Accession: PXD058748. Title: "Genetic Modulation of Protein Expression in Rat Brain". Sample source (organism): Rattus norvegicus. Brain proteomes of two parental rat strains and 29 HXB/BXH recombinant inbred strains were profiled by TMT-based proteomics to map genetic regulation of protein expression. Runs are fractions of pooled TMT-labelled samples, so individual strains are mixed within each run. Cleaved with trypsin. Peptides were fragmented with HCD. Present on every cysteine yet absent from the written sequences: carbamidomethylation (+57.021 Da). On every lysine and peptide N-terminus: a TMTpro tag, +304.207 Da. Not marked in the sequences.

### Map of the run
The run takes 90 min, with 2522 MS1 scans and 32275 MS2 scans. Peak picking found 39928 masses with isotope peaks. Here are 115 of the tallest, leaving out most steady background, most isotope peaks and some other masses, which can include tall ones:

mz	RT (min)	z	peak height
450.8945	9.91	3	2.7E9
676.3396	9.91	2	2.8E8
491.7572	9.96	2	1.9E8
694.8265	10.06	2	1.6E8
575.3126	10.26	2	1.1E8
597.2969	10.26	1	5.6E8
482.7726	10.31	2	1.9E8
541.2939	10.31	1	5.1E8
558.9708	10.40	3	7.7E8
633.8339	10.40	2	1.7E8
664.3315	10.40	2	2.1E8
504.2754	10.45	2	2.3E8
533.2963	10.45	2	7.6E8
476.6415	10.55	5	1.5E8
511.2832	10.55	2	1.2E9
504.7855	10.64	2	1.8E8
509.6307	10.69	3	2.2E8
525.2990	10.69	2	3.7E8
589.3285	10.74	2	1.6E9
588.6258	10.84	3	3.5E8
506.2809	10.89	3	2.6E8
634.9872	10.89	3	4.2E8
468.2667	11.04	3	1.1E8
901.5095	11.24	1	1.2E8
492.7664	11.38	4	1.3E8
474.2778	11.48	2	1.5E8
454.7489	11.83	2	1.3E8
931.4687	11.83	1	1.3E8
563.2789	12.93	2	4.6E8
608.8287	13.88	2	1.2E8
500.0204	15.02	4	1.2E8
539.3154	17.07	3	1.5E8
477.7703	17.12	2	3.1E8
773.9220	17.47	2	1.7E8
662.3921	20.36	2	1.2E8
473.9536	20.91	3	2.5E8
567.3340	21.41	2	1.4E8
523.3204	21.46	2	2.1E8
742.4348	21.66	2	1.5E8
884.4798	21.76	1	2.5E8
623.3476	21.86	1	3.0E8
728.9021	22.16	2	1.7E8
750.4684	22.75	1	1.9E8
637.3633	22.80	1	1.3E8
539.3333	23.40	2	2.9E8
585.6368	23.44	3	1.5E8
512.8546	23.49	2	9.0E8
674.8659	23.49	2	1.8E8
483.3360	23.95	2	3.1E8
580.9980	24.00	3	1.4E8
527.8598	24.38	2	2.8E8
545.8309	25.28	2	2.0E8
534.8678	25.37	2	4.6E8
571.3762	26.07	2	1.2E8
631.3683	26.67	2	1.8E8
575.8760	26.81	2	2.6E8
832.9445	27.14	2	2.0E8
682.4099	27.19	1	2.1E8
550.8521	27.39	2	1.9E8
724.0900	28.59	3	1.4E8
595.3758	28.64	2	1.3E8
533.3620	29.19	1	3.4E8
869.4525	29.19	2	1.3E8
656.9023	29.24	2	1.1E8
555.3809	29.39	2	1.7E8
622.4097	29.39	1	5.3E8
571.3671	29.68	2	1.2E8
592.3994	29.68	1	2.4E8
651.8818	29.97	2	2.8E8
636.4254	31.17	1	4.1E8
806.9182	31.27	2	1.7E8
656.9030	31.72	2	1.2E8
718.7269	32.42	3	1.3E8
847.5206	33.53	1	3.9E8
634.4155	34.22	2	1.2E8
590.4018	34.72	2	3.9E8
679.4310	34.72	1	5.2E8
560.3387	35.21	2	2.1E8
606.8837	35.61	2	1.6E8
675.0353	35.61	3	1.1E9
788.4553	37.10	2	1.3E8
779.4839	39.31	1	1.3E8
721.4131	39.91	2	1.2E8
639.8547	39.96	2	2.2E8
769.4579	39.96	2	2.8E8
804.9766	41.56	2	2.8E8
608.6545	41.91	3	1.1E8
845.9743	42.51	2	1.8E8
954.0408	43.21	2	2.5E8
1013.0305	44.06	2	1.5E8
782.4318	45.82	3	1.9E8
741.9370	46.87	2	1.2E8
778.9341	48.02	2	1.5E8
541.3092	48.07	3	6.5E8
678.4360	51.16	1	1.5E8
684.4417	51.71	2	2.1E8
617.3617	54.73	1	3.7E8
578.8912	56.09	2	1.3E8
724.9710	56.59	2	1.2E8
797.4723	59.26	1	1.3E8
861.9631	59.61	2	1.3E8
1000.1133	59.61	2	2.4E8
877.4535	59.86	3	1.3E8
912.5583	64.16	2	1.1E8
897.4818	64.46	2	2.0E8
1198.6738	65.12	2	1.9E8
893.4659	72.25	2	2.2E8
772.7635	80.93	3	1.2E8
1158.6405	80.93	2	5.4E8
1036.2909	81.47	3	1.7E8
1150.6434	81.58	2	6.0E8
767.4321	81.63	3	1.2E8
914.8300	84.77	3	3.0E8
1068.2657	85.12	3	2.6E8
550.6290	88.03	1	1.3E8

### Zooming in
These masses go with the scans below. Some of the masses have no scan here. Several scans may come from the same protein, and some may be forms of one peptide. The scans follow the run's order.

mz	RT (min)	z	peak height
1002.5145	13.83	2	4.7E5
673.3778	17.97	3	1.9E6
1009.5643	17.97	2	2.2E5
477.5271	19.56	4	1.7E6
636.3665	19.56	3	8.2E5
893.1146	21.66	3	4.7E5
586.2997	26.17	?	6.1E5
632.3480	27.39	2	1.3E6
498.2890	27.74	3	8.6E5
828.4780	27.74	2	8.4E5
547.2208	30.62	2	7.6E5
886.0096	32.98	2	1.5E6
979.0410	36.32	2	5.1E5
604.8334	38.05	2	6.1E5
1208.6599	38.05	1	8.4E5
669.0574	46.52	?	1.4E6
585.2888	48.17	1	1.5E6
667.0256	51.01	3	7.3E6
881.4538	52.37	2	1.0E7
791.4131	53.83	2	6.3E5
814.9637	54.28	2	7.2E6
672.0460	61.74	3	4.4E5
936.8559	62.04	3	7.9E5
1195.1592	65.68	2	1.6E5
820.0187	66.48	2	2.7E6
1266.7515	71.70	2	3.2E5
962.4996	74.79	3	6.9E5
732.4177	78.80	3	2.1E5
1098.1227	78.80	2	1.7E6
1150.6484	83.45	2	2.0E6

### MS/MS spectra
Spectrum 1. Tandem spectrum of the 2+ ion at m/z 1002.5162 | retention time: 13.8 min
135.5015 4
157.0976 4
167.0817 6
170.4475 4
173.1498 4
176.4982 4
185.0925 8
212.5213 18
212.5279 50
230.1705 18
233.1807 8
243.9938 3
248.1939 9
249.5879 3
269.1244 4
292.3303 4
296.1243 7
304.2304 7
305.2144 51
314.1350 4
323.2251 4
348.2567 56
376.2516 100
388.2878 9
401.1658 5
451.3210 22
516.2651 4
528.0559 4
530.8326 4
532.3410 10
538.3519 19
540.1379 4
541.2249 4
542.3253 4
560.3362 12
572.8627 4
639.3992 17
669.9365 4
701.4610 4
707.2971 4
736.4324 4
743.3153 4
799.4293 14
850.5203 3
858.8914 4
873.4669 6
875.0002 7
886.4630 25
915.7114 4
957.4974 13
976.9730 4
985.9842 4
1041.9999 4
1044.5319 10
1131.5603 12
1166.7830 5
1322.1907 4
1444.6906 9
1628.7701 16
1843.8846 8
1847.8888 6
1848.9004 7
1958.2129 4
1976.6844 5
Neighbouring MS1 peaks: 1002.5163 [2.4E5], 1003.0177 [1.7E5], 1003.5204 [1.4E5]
Assignments: 451.3210 is y1; 538.3519 is y2; 639.3992 is y3; 799.4293 is y4; 886.4630 is y5; 957.4974 is y6; 1044.5319 is y7; 1131.5603 is y8; 1444.6906 is y11; 1628.7701 is y13; 376.2516 is b1; 560.3362 is b3; 873.4669 is b6; 542.3253 is b3-H2O; 348.2567 is a1; 532.3410 is a3; 157.0976 is internal-PS-CO; 167.0817 is internal-PS-H2O; 185.0925 is internal-PS; 296.1243 is internal-PSE-H2O; 314.1350 is internal-PSE; 401.1658 is internal-SPSE; 305.2144 is cleaved tag
Potential peptides:
#1 APSPSESSASCTSK (confident, 99%)

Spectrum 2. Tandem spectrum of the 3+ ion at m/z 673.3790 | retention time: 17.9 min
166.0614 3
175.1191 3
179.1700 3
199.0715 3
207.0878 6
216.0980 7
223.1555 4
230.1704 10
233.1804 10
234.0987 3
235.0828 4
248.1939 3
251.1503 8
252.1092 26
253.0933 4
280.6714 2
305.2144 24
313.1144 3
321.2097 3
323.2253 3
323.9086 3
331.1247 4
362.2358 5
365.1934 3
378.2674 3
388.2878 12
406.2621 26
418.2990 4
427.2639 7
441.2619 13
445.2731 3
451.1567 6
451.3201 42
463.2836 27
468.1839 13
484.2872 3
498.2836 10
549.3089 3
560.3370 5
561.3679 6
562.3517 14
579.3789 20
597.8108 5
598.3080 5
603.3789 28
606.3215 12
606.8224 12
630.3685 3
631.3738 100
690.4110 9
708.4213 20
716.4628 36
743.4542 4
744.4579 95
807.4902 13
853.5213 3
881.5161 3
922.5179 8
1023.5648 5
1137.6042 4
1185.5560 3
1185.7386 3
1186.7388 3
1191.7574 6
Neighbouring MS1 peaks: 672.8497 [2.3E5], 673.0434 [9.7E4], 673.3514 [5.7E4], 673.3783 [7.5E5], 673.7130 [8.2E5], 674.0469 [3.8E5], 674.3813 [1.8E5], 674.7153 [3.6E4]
Assignments: 451.3201 is y1; 579.3789 is y2; 708.4213 is y3; 807.4902 is y4; 922.5179 is y5; 1023.5648 is y6; 1137.6042 is y7; 406.2621 is b1; 463.2836 is b2; 560.3370 is b3; 631.3738 is b4; 744.4579 is b5; 881.5161 is b6; 441.2619 is b6 2+; 498.2836 is b7 2+; 606.3215 is b9 2+; 561.3679 is y2-H2O; 562.3517 is y2-NH3; 690.4110 is y3-H2O; 445.2731 is b2-H2O; 597.8108 is b9-NH3 2+; 378.2674 is a1; 603.3789 is a4; 716.4628 is a5; 853.5213 is a6; 216.0980 is internal-NT; 223.1555 is internal-LH-CO; 251.1503 is internal-LH; 252.1092 is internal-HN; 313.1144 is internal-NTD-H2O; 331.1247 is internal-NTD; 365.1934 is internal-LHN; 468.1839 is internal-HNTD; 305.2144 is cleaved tag; 598.3080 is b9-NH3 2+ isotope; 606.8224 is b9 2+ isotope
Potential peptides:
#1 TGPALHNTDVEQK (confident, 99%)

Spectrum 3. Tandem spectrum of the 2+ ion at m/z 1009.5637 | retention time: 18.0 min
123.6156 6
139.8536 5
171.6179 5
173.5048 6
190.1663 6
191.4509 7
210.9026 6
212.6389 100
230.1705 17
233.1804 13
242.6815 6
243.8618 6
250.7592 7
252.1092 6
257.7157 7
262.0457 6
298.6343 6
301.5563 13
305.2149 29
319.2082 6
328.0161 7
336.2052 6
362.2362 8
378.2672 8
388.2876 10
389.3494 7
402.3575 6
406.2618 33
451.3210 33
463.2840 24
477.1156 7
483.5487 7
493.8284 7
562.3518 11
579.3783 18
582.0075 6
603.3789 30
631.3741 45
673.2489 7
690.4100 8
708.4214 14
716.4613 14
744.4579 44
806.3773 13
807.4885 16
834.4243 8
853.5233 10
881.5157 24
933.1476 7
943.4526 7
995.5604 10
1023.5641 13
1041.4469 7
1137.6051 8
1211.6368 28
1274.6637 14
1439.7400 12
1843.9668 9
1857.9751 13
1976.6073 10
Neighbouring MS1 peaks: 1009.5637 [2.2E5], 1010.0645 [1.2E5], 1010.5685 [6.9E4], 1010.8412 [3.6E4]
Same neutral mass as scan 2, in a different charge state and at about the same time. Recurring here: that scan's b5, b6, y1, y2, y3, y4, y6 and y7.
Assignments: 451.3210 is y1; 579.3783 is y2; 708.4214 is y3; 807.4885 is y4; 1023.5641 is y6; 1137.6051 is y7; 1274.6637 is y8; 406.2618 is b1; 463.2840 is b2; 631.3741 is b4; 744.4579 is b5; 881.5157 is b6; 995.5604 is b7; 1211.6368 is b9; 1439.7400 is b11; 562.3518 is y2-NH3; 690.4100 is y3-H2O; 378.2672 is a1; 603.3789 is a4; 716.4613 is a5; 853.5233 is a6; 252.1092 is internal-HN; 305.2149 is cleaved tag
Potential peptides:
#1 TGPALHNTDVEQK (confident, 99%)

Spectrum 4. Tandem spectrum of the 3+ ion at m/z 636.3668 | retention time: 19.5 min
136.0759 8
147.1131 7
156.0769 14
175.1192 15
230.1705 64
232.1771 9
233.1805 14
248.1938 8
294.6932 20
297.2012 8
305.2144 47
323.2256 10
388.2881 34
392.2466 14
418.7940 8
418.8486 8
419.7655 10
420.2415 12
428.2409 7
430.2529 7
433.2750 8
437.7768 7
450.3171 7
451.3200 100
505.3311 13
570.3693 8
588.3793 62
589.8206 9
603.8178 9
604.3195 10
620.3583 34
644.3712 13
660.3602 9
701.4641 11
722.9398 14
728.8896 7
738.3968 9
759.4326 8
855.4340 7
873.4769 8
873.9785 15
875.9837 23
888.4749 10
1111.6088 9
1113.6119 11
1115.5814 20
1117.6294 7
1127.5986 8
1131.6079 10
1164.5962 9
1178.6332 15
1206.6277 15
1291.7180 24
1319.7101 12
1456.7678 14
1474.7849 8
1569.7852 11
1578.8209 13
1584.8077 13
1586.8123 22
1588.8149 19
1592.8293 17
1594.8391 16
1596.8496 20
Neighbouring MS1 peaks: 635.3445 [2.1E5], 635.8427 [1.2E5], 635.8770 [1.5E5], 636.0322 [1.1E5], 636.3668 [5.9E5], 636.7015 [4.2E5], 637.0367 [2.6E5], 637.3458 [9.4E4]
Assignments: 451.3200 is y1; 588.3793 is y2; 294.6932 is y2 2+; 701.4641 is y3; 644.3712 is y8 2+; 392.2466 is b1; 505.3311 is b2; 620.3583 is b3; 1206.6277 is b8; 603.8178 is b8 2+; 1319.7101 is b9; 660.3602 is b9 2+; 1456.7678 is b10; 728.8896 is b10 2+; 570.3693 is y2-H2O; 759.4326 is b4-NH3; 888.4749 is b5-NH3; 1178.6332 is a8; 1291.7180 is a9; 305.2144 is cleaved tag; 604.3195 is b8 2+ isotope
Potential peptides:
#1 SLDREETAIHK (confident, 99%)

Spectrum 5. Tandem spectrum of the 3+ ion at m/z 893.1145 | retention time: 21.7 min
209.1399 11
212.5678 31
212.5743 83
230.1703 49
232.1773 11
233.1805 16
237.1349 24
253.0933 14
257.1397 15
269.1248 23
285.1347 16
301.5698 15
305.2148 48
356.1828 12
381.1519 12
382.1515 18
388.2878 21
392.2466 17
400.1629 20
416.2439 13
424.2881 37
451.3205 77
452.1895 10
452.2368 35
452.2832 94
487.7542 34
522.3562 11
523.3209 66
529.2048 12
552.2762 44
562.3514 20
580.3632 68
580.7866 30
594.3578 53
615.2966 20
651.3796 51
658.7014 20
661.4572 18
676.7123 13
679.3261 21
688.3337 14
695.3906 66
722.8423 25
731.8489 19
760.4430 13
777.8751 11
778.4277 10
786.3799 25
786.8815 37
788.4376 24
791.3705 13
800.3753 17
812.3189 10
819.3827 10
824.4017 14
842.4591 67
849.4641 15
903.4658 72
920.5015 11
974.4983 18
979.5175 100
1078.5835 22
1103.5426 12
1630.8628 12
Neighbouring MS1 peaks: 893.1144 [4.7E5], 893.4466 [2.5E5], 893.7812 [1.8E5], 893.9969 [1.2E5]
Assignments: 451.3205 is y1; 580.3632 is y2; 695.3906 is y3; 842.4591 is y4; 979.5175 is y5; 1078.5835 is y6; 452.2832 is b1; 523.3209 is b2; 594.3578 is b3; 651.3796 is b4; 788.4376 is b5; 903.4658 is b6; 452.2368 is b6 2+; 974.4983 is b7; 487.7542 is b7 2+; 1103.5426 is b8; 552.2762 is b8 2+; 580.7866 is b9 2+; 688.3337 is b11 2+; 731.8489 is b12 2+; 800.3753 is b13 2+; 562.3514 is y2-H2O; 615.2966 is b10-H2O 2+; 679.3261 is b11-H2O 2+; 722.8423 is b12-H2O 2+; 791.3705 is b13-H2O 2+; 424.2881 is a1; 760.4430 is a5; 209.1399 is internal-HV-CO; 237.1349 is internal-HV; 253.0933 is internal-HD; 257.1397 is internal-HF-CO; 285.1347 is internal-HF; 381.1519 is internal-AGHD; 400.1629 is internal-HFD; 529.2048 is internal-HFDE; 305.2148 is cleaved tag
Potential peptides:
#1 FAAGHDAEGSQSHVHFDEK (confident, 99%)

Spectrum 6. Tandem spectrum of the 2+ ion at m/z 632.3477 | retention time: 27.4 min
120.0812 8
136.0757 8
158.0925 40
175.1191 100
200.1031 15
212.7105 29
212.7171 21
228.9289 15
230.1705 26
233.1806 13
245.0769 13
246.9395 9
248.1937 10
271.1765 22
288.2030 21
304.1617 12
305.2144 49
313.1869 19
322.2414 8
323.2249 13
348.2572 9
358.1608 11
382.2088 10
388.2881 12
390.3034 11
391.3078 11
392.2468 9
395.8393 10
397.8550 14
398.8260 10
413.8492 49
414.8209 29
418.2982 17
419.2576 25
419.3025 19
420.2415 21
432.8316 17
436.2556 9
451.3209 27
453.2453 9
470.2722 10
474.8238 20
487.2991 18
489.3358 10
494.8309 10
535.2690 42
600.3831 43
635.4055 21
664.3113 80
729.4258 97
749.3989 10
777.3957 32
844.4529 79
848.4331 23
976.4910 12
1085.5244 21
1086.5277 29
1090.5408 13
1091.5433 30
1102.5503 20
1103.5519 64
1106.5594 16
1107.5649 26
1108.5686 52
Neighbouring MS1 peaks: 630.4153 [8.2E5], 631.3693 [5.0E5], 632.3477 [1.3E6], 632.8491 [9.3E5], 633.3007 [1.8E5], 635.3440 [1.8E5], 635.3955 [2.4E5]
Assignments: 175.1191 is y1; 288.2030 is y2; 487.2991 is y4; 600.3831 is y5; 729.4258 is y6; 844.4529 is y7; 420.2415 is b1; 535.2690 is b2; 664.3113 is b3; 777.3957 is b4; 848.4331 is b5; 976.4910 is b6; 158.0925 is y1-NH3; 271.1765 is y2-NH3; 470.2722 is y4-NH3; 392.2468 is a1; 749.3989 is a4; 200.1031 is internal-AQ; 245.0769 is internal-DE; 313.1869 is internal-IAQ; 358.1608 is internal-DEI; 305.2144 is cleaved tag
Potential peptides:
#1 DDEIAQLR (confident, 99%)

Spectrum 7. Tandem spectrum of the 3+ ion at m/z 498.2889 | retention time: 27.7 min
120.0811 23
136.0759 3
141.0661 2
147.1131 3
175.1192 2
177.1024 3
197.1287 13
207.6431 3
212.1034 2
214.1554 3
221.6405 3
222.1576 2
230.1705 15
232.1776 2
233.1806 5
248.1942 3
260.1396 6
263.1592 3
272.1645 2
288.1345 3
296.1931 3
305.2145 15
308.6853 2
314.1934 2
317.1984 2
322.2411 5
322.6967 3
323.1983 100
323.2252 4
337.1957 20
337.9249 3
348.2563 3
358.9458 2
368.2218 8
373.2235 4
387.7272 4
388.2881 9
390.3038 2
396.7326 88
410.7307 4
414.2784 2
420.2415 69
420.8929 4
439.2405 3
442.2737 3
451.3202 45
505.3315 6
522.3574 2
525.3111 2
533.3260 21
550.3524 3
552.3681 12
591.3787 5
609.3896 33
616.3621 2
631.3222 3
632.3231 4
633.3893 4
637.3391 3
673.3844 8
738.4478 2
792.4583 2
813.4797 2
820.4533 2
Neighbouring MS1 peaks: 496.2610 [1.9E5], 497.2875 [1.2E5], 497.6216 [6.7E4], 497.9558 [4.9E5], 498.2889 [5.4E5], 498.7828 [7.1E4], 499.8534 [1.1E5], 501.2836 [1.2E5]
Assignments: 175.1192 is y1; 410.7307 is y6 2+; 420.2415 is b1; 616.3621 is b3; 673.3844 is b4; 136.0759 is imm(Y); 305.2145 is cleaved tag
Potential peptides:
#1 DPVGQLQLYR (tentative, 40%)

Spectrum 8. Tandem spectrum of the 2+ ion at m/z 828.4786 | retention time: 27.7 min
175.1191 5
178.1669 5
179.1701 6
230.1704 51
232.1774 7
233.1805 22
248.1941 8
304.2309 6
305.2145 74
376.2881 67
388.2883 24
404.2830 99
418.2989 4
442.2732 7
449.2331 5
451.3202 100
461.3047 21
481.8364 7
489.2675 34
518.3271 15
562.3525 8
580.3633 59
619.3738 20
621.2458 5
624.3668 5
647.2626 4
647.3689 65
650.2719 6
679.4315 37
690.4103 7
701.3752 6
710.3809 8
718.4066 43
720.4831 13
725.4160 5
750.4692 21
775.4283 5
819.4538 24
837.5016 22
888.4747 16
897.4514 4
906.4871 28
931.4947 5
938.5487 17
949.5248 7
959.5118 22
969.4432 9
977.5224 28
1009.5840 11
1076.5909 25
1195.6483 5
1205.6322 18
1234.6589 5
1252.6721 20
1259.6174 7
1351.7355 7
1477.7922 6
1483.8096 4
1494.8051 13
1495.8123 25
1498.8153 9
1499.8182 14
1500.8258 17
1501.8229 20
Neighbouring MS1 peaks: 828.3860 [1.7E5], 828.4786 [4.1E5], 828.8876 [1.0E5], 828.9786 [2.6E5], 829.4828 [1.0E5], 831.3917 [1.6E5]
Assignments: 451.3202 is y1; 580.3633 is y2; 679.4315 is y3; 750.4692 is y4; 837.5016 is y5; 938.5487 is y6; 1009.5840 is y7; 1195.6483 is y9; 1252.6721 is y10; 404.2830 is b1; 461.3047 is b2; 518.3271 is b3; 647.3689 is b4; 718.4066 is b5; 819.4538 is b6; 906.4871 is b7; 977.5224 is b8; 1076.5909 is b9; 1205.6322 is b10; 562.3525 is y2-H2O; 1234.6589 is y10-H2O; 888.4747 is b7-H2O; 959.5118 is b8-H2O; 376.2881 is a1; 619.3738 is a4; 690.4103 is a5; 949.5248 is a8; 305.2145 is cleaved tag
Potential peptides:
#1 VGGEATSAVEK (confident, 99%)

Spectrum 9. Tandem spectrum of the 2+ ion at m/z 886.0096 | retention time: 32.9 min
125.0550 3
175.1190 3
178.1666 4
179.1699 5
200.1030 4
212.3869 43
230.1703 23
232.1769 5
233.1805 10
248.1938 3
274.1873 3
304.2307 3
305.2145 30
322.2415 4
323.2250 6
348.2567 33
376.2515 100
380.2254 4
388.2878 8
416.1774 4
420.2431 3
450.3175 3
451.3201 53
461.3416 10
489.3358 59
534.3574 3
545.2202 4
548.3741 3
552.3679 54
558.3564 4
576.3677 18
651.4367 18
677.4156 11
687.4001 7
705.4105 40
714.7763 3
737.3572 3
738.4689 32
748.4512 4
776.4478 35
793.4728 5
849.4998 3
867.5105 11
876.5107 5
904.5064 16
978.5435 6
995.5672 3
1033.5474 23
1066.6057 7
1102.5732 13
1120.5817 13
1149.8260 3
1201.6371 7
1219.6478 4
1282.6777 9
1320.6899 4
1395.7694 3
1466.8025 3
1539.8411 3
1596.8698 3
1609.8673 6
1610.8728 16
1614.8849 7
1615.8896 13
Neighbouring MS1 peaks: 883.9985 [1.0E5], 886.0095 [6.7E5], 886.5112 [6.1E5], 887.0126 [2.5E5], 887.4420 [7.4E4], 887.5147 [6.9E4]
Assignments: 451.3201 is y1; 552.3679 is y2; 651.4367 is y3; 738.4689 is y4; 867.5105 is y5; 995.5672 is y6; 1066.6057 is y7; 1282.6777 is y9; 1395.7694 is y10; 376.2515 is b1; 489.3358 is b2; 576.3677 is b3; 705.4105 is b4; 776.4478 is b5; 904.5064 is b6; 1033.5474 is b7; 1120.5817 is b8; 1219.6478 is b9; 1320.6899 is b10; 534.3574 is y2-H2O; 849.4998 is y5-H2O; 978.5435 is y6-NH3; 558.3564 is b3-H2O; 687.4001 is b4-H2O; 1102.5732 is b8-H2O; 1201.6371 is b9-H2O; 348.2567 is a1; 461.3416 is a2; 548.3741 is a3; 677.4156 is a4; 748.4512 is a5; 876.5107 is a6; 200.1030 is internal-AQ; 416.1774 is internal-SEAQ; 305.2145 is cleaved tag
Potential peptides:
#1 AISEAQESVTK (confident, 99%)

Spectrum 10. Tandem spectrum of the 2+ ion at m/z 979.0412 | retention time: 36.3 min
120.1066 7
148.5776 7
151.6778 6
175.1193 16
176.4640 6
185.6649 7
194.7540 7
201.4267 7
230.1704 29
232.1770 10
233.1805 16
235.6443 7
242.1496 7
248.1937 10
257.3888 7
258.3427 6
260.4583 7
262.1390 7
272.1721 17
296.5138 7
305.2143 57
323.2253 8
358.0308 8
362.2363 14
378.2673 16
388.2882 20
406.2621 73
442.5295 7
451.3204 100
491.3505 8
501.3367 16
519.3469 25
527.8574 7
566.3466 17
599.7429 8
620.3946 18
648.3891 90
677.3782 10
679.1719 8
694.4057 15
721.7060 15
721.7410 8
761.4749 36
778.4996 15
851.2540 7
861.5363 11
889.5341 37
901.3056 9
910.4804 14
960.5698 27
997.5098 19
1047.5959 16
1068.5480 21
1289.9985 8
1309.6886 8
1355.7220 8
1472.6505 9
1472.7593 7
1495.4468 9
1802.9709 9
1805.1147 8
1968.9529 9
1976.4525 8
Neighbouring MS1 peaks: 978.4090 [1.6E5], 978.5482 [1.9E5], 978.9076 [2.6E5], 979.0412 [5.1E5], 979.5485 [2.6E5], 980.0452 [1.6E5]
Assignments: 451.3204 is y1; 566.3466 is y2; 694.4057 is y3; 910.4804 is y5; 997.5098 is y6; 1068.5480 is y7; 1309.6886 is y9; 406.2621 is b1; 519.3469 is b2; 648.3891 is b3; 761.4749 is b4; 889.5341 is b5; 960.5698 is b6; 1047.5959 is b7; 677.3782 is y3-NH3; 501.3367 is b2-H2O; 378.2673 is a1; 491.3505 is a2; 620.3946 is a3; 861.5363 is a5; 242.1496 is internal-LQ; 305.2143 is cleaved tag
Potential peptides:
#1 TLELQASSEQDK (confident, 99%)

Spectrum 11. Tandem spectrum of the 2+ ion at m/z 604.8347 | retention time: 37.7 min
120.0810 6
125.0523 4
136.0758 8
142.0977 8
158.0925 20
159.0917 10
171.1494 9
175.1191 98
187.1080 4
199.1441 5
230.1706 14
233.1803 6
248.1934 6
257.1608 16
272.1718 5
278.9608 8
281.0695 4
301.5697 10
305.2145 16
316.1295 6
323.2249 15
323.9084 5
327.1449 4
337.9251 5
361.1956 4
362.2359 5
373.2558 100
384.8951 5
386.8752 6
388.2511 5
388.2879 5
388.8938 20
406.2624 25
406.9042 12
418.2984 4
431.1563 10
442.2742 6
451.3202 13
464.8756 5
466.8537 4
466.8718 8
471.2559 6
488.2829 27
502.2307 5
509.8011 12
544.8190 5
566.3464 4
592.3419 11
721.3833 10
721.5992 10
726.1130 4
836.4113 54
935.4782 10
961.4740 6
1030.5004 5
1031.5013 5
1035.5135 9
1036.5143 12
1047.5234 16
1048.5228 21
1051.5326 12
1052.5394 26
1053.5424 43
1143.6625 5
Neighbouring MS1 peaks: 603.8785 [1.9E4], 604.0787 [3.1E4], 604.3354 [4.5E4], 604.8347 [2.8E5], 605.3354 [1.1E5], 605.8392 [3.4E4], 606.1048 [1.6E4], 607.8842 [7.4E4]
Assignments: 175.1191 is y1; 373.2558 is y3; 488.2829 is y4; 406.2624 is b1; 592.3419 is b2; 721.3833 is b3; 836.4113 is b4; 935.4782 is b5; 158.0925 is y1-NH3; 257.1608 is y2-NH3; 471.2559 is y4-NH3; 171.1494 is internal-VV-CO; 199.1441 is internal-VV; 316.1295 is internal-WE; 431.1563 is internal-WED; 159.0917 is imm(W); 305.2145 is cleaved tag
Potential peptides:
#1 TWEDVVR (confident, 98%)

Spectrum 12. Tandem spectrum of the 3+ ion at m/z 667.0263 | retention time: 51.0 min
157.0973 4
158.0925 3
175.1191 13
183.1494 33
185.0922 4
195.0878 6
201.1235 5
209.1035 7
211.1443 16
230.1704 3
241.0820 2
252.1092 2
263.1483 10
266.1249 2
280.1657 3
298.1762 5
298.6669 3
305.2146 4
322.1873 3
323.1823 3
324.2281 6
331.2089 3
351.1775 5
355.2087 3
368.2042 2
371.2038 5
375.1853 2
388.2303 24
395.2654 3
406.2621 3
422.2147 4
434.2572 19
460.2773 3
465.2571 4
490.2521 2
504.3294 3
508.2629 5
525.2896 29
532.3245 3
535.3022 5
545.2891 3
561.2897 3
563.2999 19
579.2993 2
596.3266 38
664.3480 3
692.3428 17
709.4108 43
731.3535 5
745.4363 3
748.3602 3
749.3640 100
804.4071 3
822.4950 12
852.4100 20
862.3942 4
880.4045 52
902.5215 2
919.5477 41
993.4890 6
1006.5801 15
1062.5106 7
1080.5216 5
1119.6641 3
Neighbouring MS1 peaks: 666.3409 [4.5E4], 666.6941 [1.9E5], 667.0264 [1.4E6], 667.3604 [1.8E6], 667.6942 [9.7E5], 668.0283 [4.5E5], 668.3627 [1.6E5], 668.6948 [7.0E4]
Assignments: 175.1191 is y1; 331.2089 is y3; 388.2303 is y4; 525.2896 is y5; 263.1483 is y5 2+; 596.3266 is y6; 298.6669 is y6 2+; 709.4108 is y7; 355.2087 is y7 2+; 822.4950 is y8; 919.5477 is y9; 460.2773 is y9 2+; 1006.5801 is y10; 1119.6641 is y11; 434.2572 is b1; 563.2999 is b2; 692.3428 is b3; 749.3640 is b4; 880.4045 is b5; 993.4890 is b6; 1080.5216 is b7; 158.0925 is y1-NH3; 371.2038 is y4-NH3; 508.2629 is y5-NH3; 579.2993 is y6-NH3; 902.5215 is y9-NH3; 545.2891 is b2-H2O; 731.3535 is b4-H2O; 862.3942 is b5-H2O; 1062.5106 is b7-H2O; 406.2621 is a1; 535.3022 is a2; 664.3480 is a3; 852.4100 is a5; 157.0973 is internal-GV; 183.1494 is internal-PI-CO; 185.0922 is internal-SP; 195.0878 is internal-HG; 201.1235 is internal-LS; 209.1035 is internal-AH; 211.1443 is internal-PI; 252.1092 is internal-HGG; 266.1249 is internal-AHG; 280.1657 is internal-LSP-H2O; 298.1762 is internal-LSP; 322.1873 is internal-LAH; 324.2281 is internal-PIL; 351.1775 is internal-HGGV; 395.2654 is internal-PILA; 532.3245 is internal-PILAH; 305.2146 is cleaved tag
Potential peptides:
#1 EEEGMLSPILAHGGVR (confident, 99%)

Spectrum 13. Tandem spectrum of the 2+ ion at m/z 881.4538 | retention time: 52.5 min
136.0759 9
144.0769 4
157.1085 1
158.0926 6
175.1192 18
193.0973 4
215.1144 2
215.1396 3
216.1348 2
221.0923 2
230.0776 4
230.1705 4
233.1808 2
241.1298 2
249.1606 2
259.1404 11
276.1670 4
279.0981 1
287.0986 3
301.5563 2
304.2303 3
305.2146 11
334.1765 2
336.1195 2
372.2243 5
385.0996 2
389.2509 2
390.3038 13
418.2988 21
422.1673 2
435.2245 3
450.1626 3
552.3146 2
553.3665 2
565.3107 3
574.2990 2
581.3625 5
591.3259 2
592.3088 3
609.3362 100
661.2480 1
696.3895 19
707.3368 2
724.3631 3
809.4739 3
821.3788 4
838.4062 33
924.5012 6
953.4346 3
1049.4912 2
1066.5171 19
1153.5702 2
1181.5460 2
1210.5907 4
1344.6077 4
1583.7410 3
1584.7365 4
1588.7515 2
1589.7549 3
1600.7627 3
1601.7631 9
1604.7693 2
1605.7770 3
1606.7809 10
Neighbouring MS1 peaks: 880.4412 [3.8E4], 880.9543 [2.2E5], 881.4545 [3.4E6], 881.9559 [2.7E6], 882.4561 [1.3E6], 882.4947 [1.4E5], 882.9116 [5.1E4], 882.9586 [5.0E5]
Assignments: 175.1192 is y1; 276.1670 is y2; 389.2509 is y3; 552.3146 is y4; 609.3362 is y5; 724.3631 is y6; 838.4062 is y7; 953.4346 is y8; 1066.5171 is y9; 1181.5460 is y10; 1344.6077 is y11; 418.2988 is b1; 581.3625 is b2; 696.3895 is b3; 809.4739 is b4; 924.5012 is b5; 1153.5702 is b7; 1210.5907 is b8; 157.1085 is y1-H2O; 158.0926 is y1-NH3; 259.1404 is y2-NH3; 372.2243 is y3-NH3; 591.3259 is y5-H2O; 592.3088 is y5-NH3; 707.3368 is y6-NH3; 821.3788 is y7-NH3; 1049.4912 is y9-NH3; 390.3038 is a1; 553.3665 is a2; 193.0973 is internal-GY-CO; 215.1396 is internal-IT; 221.0923 is internal-GY; 230.0776 is internal-DN; 279.0981 is internal-YD; 287.0986 is internal-NDG; 334.1765 is internal-GYI; 336.1195 is internal-DGY; 435.2245 is internal-GYIT; 450.1626 is internal-NDGY; 136.0759 is imm(Y); 305.2146 is cleaved tag
Potential peptides:
#1 LYDLDNDGYITR (confident, 99%)

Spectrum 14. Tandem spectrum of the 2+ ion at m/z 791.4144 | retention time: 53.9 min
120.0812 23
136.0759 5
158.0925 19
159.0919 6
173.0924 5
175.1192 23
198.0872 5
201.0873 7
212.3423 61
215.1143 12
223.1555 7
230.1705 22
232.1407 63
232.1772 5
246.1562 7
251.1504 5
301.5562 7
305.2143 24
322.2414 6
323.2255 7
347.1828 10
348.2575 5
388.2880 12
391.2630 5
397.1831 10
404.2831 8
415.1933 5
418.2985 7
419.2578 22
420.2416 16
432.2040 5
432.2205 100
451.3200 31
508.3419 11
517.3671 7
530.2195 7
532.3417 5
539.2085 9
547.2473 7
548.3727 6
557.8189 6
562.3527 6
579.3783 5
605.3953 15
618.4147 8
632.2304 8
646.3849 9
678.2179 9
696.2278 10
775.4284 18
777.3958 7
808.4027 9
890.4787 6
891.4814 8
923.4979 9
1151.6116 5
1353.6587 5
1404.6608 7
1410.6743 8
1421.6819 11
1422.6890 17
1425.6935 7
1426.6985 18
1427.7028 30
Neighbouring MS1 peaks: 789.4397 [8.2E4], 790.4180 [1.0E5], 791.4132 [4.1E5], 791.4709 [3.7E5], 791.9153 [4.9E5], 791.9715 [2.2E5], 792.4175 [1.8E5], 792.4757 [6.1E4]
Assignments: 175.1192 is y1; 232.1407 is y2; 432.2205 is y4; 547.2473 is y5; 419.2578 is b1; 532.3417 is b2; 646.3849 is b3; 775.4284 is b4; 158.0925 is y1-NH3; 215.1143 is y2-NH3; 415.1933 is y4-NH3; 530.2195 is y5-NH3; 391.2630 is a1; 120.0812 is imm(F); 305.2143 is cleaved tag
Potential peptides:
#1 NLNEFLDAEGR (confident, 99%)

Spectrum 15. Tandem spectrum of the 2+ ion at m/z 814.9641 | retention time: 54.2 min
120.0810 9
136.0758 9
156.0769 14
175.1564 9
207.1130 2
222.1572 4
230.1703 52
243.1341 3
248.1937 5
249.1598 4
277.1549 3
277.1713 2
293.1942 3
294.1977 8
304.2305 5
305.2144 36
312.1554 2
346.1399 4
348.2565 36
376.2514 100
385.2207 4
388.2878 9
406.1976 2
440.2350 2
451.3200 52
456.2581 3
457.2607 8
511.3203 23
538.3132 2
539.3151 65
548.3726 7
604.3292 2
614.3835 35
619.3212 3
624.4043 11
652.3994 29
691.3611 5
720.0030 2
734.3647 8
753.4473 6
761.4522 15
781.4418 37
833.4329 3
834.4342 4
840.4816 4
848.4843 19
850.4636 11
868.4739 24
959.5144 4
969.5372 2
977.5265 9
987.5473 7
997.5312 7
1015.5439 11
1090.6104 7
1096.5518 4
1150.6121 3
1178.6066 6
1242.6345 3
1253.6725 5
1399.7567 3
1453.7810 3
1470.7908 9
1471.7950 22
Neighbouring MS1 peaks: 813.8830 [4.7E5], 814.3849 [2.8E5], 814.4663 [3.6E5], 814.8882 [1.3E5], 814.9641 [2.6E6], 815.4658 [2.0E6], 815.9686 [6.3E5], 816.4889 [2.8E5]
Assignments: 451.3200 is y1; 614.3835 is y2; 761.4522 is y3; 848.4843 is y4; 977.5265 is y5; 1090.6104 is y6; 1253.6725 is y7; 376.2514 is b1; 539.3151 is b2; 652.3994 is b3; 781.4418 is b4; 868.4739 is b5; 1015.5439 is b6; 1178.6066 is b7; 959.5144 is y5-H2O; 850.4636 is b5-H2O; 997.5312 is b6-H2O; 348.2565 is a1; 511.3203 is a2; 624.4043 is a3; 753.4473 is a4; 840.4816 is a5; 987.5473 is a6; 1150.6121 is a7; 243.1341 is internal-LE; 249.1598 is internal-YL-CO; 277.1549 is internal-YL; 406.1976 is internal-YLE; 120.0810 is imm(F); 136.0758 is imm(Y); 305.2144 is cleaved tag
Potential peptides:
#1 AYLESFYK (confident, 99%)

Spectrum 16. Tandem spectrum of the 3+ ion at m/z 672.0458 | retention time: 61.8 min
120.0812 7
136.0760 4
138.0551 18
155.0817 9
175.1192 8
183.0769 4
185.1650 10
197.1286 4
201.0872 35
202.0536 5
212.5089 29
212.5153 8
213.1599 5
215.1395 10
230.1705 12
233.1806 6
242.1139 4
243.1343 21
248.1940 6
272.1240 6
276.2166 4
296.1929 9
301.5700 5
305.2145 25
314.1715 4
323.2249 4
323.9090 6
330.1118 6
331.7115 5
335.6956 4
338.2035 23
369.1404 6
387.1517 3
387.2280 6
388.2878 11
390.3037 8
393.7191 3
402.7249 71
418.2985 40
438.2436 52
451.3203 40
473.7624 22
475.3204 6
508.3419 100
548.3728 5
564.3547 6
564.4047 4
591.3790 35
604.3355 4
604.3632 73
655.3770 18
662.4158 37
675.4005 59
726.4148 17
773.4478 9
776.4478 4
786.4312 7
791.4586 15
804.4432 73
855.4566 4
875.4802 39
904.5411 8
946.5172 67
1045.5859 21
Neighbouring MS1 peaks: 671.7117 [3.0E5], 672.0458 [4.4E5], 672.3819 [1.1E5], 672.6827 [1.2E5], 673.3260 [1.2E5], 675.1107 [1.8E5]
Assignments: 451.3203 is y1; 508.3419 is y2; 655.3770 is y3; 726.4148 is y4; 855.4566 is y5; 418.2985 is b1; 475.3204 is b2; 604.3632 is b3; 675.4005 is b4; 804.4432 is b5; 875.4802 is b6; 946.5172 is b7; 1045.5859 is b8; 591.3790 is y3-CH4SO; 662.4158 is y4-CH4SO; 791.4586 is y5-CH4SO; 904.5411 is y6-CH4SO; 786.4312 is b5-H2O; 390.3037 is a1; 776.4478 is a5; 183.0769 is internal-EA-H2O; 185.1650 is internal-VI-CO; 201.0872 is internal-EA; 213.1599 is internal-VI; 215.1395 is internal-IE-CO; 243.1343 is internal-IE; 272.1240 is internal-AEA; 314.1715 is internal-IEA; 387.1517 is internal-GEAE; 305.2145 is cleaved tag
Potential peptides:
#1 IGEAEAAVIEAM(ox)GK picked at isotope +1 (fairly confident, 90%)

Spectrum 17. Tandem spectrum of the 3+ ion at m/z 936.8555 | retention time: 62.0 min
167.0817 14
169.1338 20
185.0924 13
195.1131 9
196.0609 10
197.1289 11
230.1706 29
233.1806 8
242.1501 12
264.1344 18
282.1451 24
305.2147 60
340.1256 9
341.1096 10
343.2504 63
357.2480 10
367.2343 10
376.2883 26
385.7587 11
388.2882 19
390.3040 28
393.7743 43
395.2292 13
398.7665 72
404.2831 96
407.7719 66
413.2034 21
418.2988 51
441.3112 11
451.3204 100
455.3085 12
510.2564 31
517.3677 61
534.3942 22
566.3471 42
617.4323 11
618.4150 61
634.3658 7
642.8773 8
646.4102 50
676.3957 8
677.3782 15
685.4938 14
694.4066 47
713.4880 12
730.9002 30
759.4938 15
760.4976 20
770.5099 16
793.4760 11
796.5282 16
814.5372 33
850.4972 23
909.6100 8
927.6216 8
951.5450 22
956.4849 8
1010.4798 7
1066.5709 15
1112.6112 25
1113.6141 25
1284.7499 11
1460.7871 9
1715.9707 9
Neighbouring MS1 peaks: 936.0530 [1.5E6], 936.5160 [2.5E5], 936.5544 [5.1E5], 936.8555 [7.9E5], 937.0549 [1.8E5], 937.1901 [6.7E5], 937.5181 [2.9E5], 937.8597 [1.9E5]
Assignments: 451.3204 is y1; 566.3471 is y2; 694.4066 is y3; 793.4760 is y4; 850.4972 is y5; 951.5450 is y6; 1066.5709 is y7; 1460.7871 is y11; 730.9002 is y11 2+; 404.2831 is b1; 517.3677 is b2; 676.3957 is y3-H2O; 677.3782 is y3-NH3; 713.4880 is b4-CH4SO; 814.5372 is b5-CH4SO; 927.6216 is b6-CH4SO; 1284.7499 is b9-CH4SO; 376.2883 is a1; 264.1344 is internal-PPS-H2O; 282.1451 is internal-PPS; 395.2292 is internal-PPSL; 413.2034 is internal-PSLD; 510.2564 is internal-PPSLD; 305.2147 is cleaved tag
Potential peptides:
#1 VLM(ox)LTLQNDPPSLDTGVQDK (fairly confident, 90%)

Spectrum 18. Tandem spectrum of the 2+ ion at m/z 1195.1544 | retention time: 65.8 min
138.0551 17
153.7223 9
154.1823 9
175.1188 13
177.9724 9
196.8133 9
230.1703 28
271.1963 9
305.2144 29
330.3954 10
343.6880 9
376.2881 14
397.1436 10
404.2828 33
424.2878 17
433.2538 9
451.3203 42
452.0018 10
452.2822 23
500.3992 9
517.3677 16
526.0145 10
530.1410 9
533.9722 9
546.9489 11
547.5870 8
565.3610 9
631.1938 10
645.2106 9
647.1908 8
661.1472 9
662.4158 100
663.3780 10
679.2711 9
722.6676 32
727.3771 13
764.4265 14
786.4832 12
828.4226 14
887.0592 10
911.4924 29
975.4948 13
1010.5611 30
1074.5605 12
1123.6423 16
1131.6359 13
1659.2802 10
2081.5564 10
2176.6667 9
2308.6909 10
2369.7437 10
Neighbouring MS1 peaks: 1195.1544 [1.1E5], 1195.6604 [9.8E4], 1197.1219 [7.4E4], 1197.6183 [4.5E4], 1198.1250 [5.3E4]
Assignments: 451.3203 is y1; 565.3610 is y2; 662.4158 is y3; 1131.6359 is y8; 452.2822 is b1; 727.3771 is b3; 828.4226 is b4; 975.4948 is b5; 1074.5605 is b6; 663.3780 is b3-CH4SO; 764.4265 is b4-CH4SO; 911.4924 is b5-CH4SO; 1010.5611 is b6-CH4SO; 1123.6423 is b7-CH4SO; 424.2878 is a1; 305.2144 is cleaved tag
Potential peptides:
#1 FM(ox)QTFVLAPEGSVPNK (confident, 99%)

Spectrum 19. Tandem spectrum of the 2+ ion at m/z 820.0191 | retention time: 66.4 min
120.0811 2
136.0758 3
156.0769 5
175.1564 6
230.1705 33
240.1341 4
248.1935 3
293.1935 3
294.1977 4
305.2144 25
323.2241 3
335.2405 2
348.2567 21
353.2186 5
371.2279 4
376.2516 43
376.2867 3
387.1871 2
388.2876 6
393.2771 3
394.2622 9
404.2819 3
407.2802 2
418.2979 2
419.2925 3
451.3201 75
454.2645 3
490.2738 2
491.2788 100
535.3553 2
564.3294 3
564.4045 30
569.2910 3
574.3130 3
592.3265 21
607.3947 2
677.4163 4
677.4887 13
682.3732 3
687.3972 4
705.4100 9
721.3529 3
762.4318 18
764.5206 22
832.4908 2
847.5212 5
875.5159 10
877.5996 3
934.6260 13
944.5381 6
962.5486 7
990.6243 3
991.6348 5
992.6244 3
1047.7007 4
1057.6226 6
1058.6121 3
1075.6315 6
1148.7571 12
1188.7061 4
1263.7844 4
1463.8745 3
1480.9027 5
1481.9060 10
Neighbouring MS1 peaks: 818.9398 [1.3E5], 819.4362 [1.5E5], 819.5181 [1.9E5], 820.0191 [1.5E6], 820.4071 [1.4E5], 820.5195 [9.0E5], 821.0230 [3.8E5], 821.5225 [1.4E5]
Assignments: 451.3201 is y1; 564.4045 is y2; 677.4887 is y3; 934.6260 is y5; 1047.7007 is y6; 1148.7571 is y7; 1263.7844 is y8; 376.2516 is b1; 491.2788 is b2; 592.3265 is b3; 705.4100 is b4; 962.5486 is b6; 1075.6315 is b7; 1188.7061 is b8; 574.3130 is b3-H2O; 687.3972 is b4-H2O; 944.5381 is b6-H2O; 1057.6226 is b7-H2O; 1058.6121 is b7-NH3; 348.2567 is a1; 564.3294 is a3; 677.4163 is a4; 305.2144 is cleaved tag
Potential peptides:
#1 ADTIRTLIK (fairly confident, 90%)

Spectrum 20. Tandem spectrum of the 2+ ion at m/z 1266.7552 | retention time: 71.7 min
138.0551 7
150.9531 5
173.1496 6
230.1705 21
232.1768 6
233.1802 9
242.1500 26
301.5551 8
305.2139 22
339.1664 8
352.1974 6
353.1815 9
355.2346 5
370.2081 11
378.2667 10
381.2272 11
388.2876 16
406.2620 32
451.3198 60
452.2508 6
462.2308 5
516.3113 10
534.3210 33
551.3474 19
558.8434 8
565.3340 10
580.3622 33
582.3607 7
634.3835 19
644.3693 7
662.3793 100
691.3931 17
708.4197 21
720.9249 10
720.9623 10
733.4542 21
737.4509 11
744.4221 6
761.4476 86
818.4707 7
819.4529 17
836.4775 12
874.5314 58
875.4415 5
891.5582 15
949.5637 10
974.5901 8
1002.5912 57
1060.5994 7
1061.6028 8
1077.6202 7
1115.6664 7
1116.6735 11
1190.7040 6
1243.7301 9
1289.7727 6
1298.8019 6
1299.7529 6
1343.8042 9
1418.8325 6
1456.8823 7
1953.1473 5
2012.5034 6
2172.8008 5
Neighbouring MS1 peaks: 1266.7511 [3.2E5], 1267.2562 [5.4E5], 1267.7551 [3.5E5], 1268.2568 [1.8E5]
Assignments: 451.3198 is y1; 580.3622 is y2; 708.4197 is y3; 836.4775 is y4; 949.5637 is y5; 1077.6202 is y6; 1190.7040 is y7; 1289.7727 is y8; 406.2620 is b1; 534.3210 is b2; 662.3793 is b3; 761.4476 is b4; 874.5314 is b5; 1002.5912 is b6; 1115.6664 is b7; 1243.7301 is b8; 1953.1473 is b14; 691.3931 is y3-NH3; 818.4707 is y4-H2O; 819.4529 is y4-NH3; 1060.5994 is y6-NH3; 516.3113 is b2-H2O; 644.3693 is b3-H2O; 744.4221 is b4-NH3; 378.2667 is a1; 634.3835 is a3; 733.4542 is a4; 974.5901 is a6; 242.1500 is internal-LQ; 355.2346 is internal-LQL; 370.2081 is internal-QLQ; 305.2139 is cleaved tag; 1061.6028 is y6-NH3 isotope
Potential peptides:
#1 TQQVLQLQVLQLQQEK (confident, 99%)

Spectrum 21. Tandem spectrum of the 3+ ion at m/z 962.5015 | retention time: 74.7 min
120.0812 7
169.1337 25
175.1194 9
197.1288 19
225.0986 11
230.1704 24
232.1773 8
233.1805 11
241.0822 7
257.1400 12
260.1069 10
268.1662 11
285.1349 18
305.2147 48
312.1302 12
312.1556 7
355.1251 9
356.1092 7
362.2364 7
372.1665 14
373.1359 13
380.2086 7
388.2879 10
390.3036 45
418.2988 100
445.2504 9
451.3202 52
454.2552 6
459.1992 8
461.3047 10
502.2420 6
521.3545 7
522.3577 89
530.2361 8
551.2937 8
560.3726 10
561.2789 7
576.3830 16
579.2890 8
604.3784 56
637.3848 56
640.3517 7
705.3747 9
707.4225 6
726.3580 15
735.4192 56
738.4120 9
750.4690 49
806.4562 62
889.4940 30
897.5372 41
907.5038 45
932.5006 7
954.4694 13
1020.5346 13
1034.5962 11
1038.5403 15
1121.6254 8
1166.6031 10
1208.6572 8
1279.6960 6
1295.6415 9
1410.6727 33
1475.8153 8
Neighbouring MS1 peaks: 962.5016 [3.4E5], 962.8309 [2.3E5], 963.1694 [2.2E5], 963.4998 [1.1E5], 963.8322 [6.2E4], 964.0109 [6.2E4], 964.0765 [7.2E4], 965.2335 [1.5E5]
Assignments: 451.3202 is y1; 522.3577 is y2; 637.3848 is y3; 750.4690 is y4; 897.5372 is y5; 1034.5962 is y6; 1121.6254 is y7; 1208.6572 is y8; 1279.6960 is y9; 640.3517 is y9 2+; 1475.8153 is y11; 738.4120 is y11 2+; 418.2988 is b1; 604.3784 is b2; 735.4192 is b3; 806.4562 is b4; 907.5038 is b5; 1038.5403 is b6; 1166.6031 is b7; 1295.6415 is b8; 1410.6727 is b9; 889.4940 is b5-H2O; 1020.5346 is b6-H2O; 390.3036 is a1; 576.3830 is a2; 707.4225 is a3; 169.1337 is internal-PV-CO; 197.1288 is internal-PV; 225.0986 is internal-SH; 257.1400 is internal-HF-CO; 260.1069 is internal-MQ; 268.1662 is internal-PVA; 285.1349 is internal-HF; 312.1302 is internal-SSH; 312.1556 is internal-DPV; 355.1251 is internal-QED-H2O; 372.1665 is internal-SHF; 373.1359 is internal-QED; 459.1992 is internal-SSHF; 579.2890 is internal-PVASSH; 120.0812 is imm(F); 305.2147 is cleaved tag
Potential peptides:
#1 LWMATMQEDPVASSHFIDAK (confident, 99%)

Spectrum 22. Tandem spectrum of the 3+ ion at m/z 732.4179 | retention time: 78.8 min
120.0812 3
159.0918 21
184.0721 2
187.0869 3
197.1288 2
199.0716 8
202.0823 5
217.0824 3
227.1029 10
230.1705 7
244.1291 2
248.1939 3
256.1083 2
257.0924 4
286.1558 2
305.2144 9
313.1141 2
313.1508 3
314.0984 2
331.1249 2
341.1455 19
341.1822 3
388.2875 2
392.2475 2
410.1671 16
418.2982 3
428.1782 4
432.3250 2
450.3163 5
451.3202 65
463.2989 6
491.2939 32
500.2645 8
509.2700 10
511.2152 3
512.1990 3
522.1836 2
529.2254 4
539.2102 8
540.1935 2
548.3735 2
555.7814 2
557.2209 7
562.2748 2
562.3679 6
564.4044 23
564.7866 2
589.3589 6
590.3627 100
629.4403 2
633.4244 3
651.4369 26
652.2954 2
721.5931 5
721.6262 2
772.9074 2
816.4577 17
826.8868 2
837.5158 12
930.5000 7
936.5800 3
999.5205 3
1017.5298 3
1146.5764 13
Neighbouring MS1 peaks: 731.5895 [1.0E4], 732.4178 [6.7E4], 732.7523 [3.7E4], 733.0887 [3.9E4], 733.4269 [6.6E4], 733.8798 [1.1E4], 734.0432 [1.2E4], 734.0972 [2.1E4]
Assignments: 451.3202 is y1; 564.4044 is y2; 651.4369 is y3; 837.5158 is y4; 936.5800 is y5; 491.2939 is b1; 590.3627 is b2; 816.4577 is b4; 930.5000 is b5; 1017.5298 is b6; 1146.5764 is b7; 633.4244 is y3-H2O; 999.5205 is b6-H2O; 463.2989 is a1; 562.3679 is a2; 184.0721 is internal-NS-H2O; 197.1288 is internal-VP; 199.0716 is internal-SE-H2O; 202.0823 is internal-NS; 217.0824 is internal-SE; 227.1029 is internal-PE; 286.1558 is internal-VW; 313.1141 is internal-ENS-H2O; 331.1249 is internal-ENS; 341.1455 is internal-PEN; 428.1782 is internal-PENS; 557.2209 is internal-PENSE; 159.0918 is imm(W); 305.2144 is cleaved tag
Potential peptides:
#1 WVPENSEIVWSIK (confident, 99%)

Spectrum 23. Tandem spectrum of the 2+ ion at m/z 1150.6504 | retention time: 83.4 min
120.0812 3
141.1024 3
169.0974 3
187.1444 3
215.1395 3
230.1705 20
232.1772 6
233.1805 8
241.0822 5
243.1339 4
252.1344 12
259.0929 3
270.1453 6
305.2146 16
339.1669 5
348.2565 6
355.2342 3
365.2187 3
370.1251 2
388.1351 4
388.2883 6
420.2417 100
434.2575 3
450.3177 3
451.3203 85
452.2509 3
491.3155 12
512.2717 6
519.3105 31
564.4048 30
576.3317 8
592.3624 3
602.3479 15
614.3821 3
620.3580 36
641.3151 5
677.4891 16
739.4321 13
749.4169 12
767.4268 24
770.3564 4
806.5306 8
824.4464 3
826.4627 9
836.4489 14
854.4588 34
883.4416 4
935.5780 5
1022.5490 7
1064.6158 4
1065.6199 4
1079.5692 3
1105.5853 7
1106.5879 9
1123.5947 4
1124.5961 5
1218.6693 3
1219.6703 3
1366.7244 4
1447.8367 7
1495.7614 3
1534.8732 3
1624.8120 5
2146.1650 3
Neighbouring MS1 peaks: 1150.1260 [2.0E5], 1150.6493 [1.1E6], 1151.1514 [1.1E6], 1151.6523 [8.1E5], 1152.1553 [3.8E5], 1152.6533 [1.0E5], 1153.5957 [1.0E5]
Assignments: 451.3203 is y1; 564.4048 is y2; 677.4891 is y3; 806.5306 is y4; 935.5780 is y5; 1064.6158 is y6; 420.2417 is b1; 519.3105 is b2; 620.3580 is b3; 767.4268 is b4; 854.4588 is b5; 1022.5490 is b7; 1123.5947 is b8; 602.3479 is b3-H2O; 749.4169 is b4-H2O; 836.4489 is b5-H2O; 1105.5853 is b8-H2O; 1218.6693 is b9-H2O; 491.3155 is a2; 592.3624 is a3; 739.4321 is a4; 826.4627 is a5; 141.1024 is internal-PA-CO; 169.0974 is internal-PA; 187.1444 is internal-TI-CO; 215.1395 is internal-TI; 241.0822 is internal-EE-H2O; 243.1339 is internal-IE; 252.1344 is internal-PAT-H2O; 259.0929 is internal-EE; 270.1453 is internal-PAT; 370.1251 is internal-EEE-H2O; 388.1351 is internal-EEE; 512.2717 is internal-PATIE; 641.3151 is internal-PATIEE; 120.0812 is imm(F); 305.2146 is cleaved tag; 1065.6199 is y6 isotope; 1106.5879 is b8-H2O isotope; 1219.6703 is b9-H2O isotope
Potential peptides:
#1 DVTFSPATIEEELIK (confident, 99%)

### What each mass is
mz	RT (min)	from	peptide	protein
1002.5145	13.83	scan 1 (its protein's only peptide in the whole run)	APSPSESSASCTSK	Rnf214 (rests on one peptide)
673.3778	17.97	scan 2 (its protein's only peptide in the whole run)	TGPALHNTDVEQK	Ppp1r17 (rests on one peptide)
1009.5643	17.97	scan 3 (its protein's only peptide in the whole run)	TGPALHNTDVEQK	Ppp1r17 (rests on one peptide)
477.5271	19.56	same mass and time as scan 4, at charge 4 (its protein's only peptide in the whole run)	SLDREETAIHK	Pcdh9 (rests on one peptide)
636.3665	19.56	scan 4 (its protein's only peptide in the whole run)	SLDREETAIHK	Pcdh9 (rests on one peptide)
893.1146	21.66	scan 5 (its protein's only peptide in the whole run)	FAAGHDAEGSQSHVHFDEK	Adissp (rests on one peptide)
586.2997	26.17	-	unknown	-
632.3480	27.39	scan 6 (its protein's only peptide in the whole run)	DDEIAQLR	Golga4 (rests on one peptide)
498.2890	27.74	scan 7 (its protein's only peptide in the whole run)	DPVGQLQLYR (only a guess)	Atf6b, if the peptide is right (rests on one peptide)
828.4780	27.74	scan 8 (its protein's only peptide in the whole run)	VGGEATSAVEK	Cdkn2aipnl (rests on one peptide)
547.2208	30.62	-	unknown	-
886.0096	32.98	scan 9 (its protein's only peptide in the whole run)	AISEAQESVTK	Zc3h14 (rests on one peptide)
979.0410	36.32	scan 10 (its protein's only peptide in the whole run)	TLELQASSEQDK	Fgd4 (rests on one peptide)
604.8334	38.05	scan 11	TWEDVVR	Pnma8a
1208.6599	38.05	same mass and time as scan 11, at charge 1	TWEDVVR	Pnma8a
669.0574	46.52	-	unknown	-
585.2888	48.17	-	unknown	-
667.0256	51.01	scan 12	EEEGMLSPILAHGGVR	Ap1m1
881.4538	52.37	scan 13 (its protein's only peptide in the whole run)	LYDLDNDGYITR	Ncs1 (rests on one peptide)
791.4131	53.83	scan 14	NLNEFLDAEGR	Pnma8a
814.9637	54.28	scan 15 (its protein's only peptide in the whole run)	AYLESFYK	Atp6v0d1 (rests on one peptide)
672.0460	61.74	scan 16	IGEAEAAVIEAM(ox)GK picked at isotope +1	Flot2
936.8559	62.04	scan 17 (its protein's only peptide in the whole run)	VLM(ox)LTLQNDPPSLDTGVQDK	Oxsr1 (rests on one peptide)
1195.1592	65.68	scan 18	FM(ox)QTFVLAPEGSVPNK	G3bp2
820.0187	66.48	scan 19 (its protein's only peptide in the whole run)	ADTIRTLIK	Gins2 (rests on one peptide)
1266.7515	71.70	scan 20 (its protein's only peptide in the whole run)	TQQVLQLQVLQLQQEK	Lzts1 (rests on one peptide)
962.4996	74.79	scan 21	LWMATMQEDPVASSHFIDAK	Gsto1
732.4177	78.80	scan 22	WVPENSEIVWSIK	Ap1m1
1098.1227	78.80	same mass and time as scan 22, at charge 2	WVPENSEIVWSIK	Ap1m1
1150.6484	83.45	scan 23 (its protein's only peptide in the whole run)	DVTFSPATIEEELIK	Manf (rests on one peptide)

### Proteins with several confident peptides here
- Scans 11 and 14: 2 peptides of PNMA family member 8A (Pnma8a, A0ABK0LV36). These scans cover residues 109-126 of its 436 residues.
- Scans 12 and 22: 2 peptides of AP-1 complex subunit mu-1 (Ap1m1, Q32Q06). These scans cover residues 41-56 and 334-346 of its 423 residues.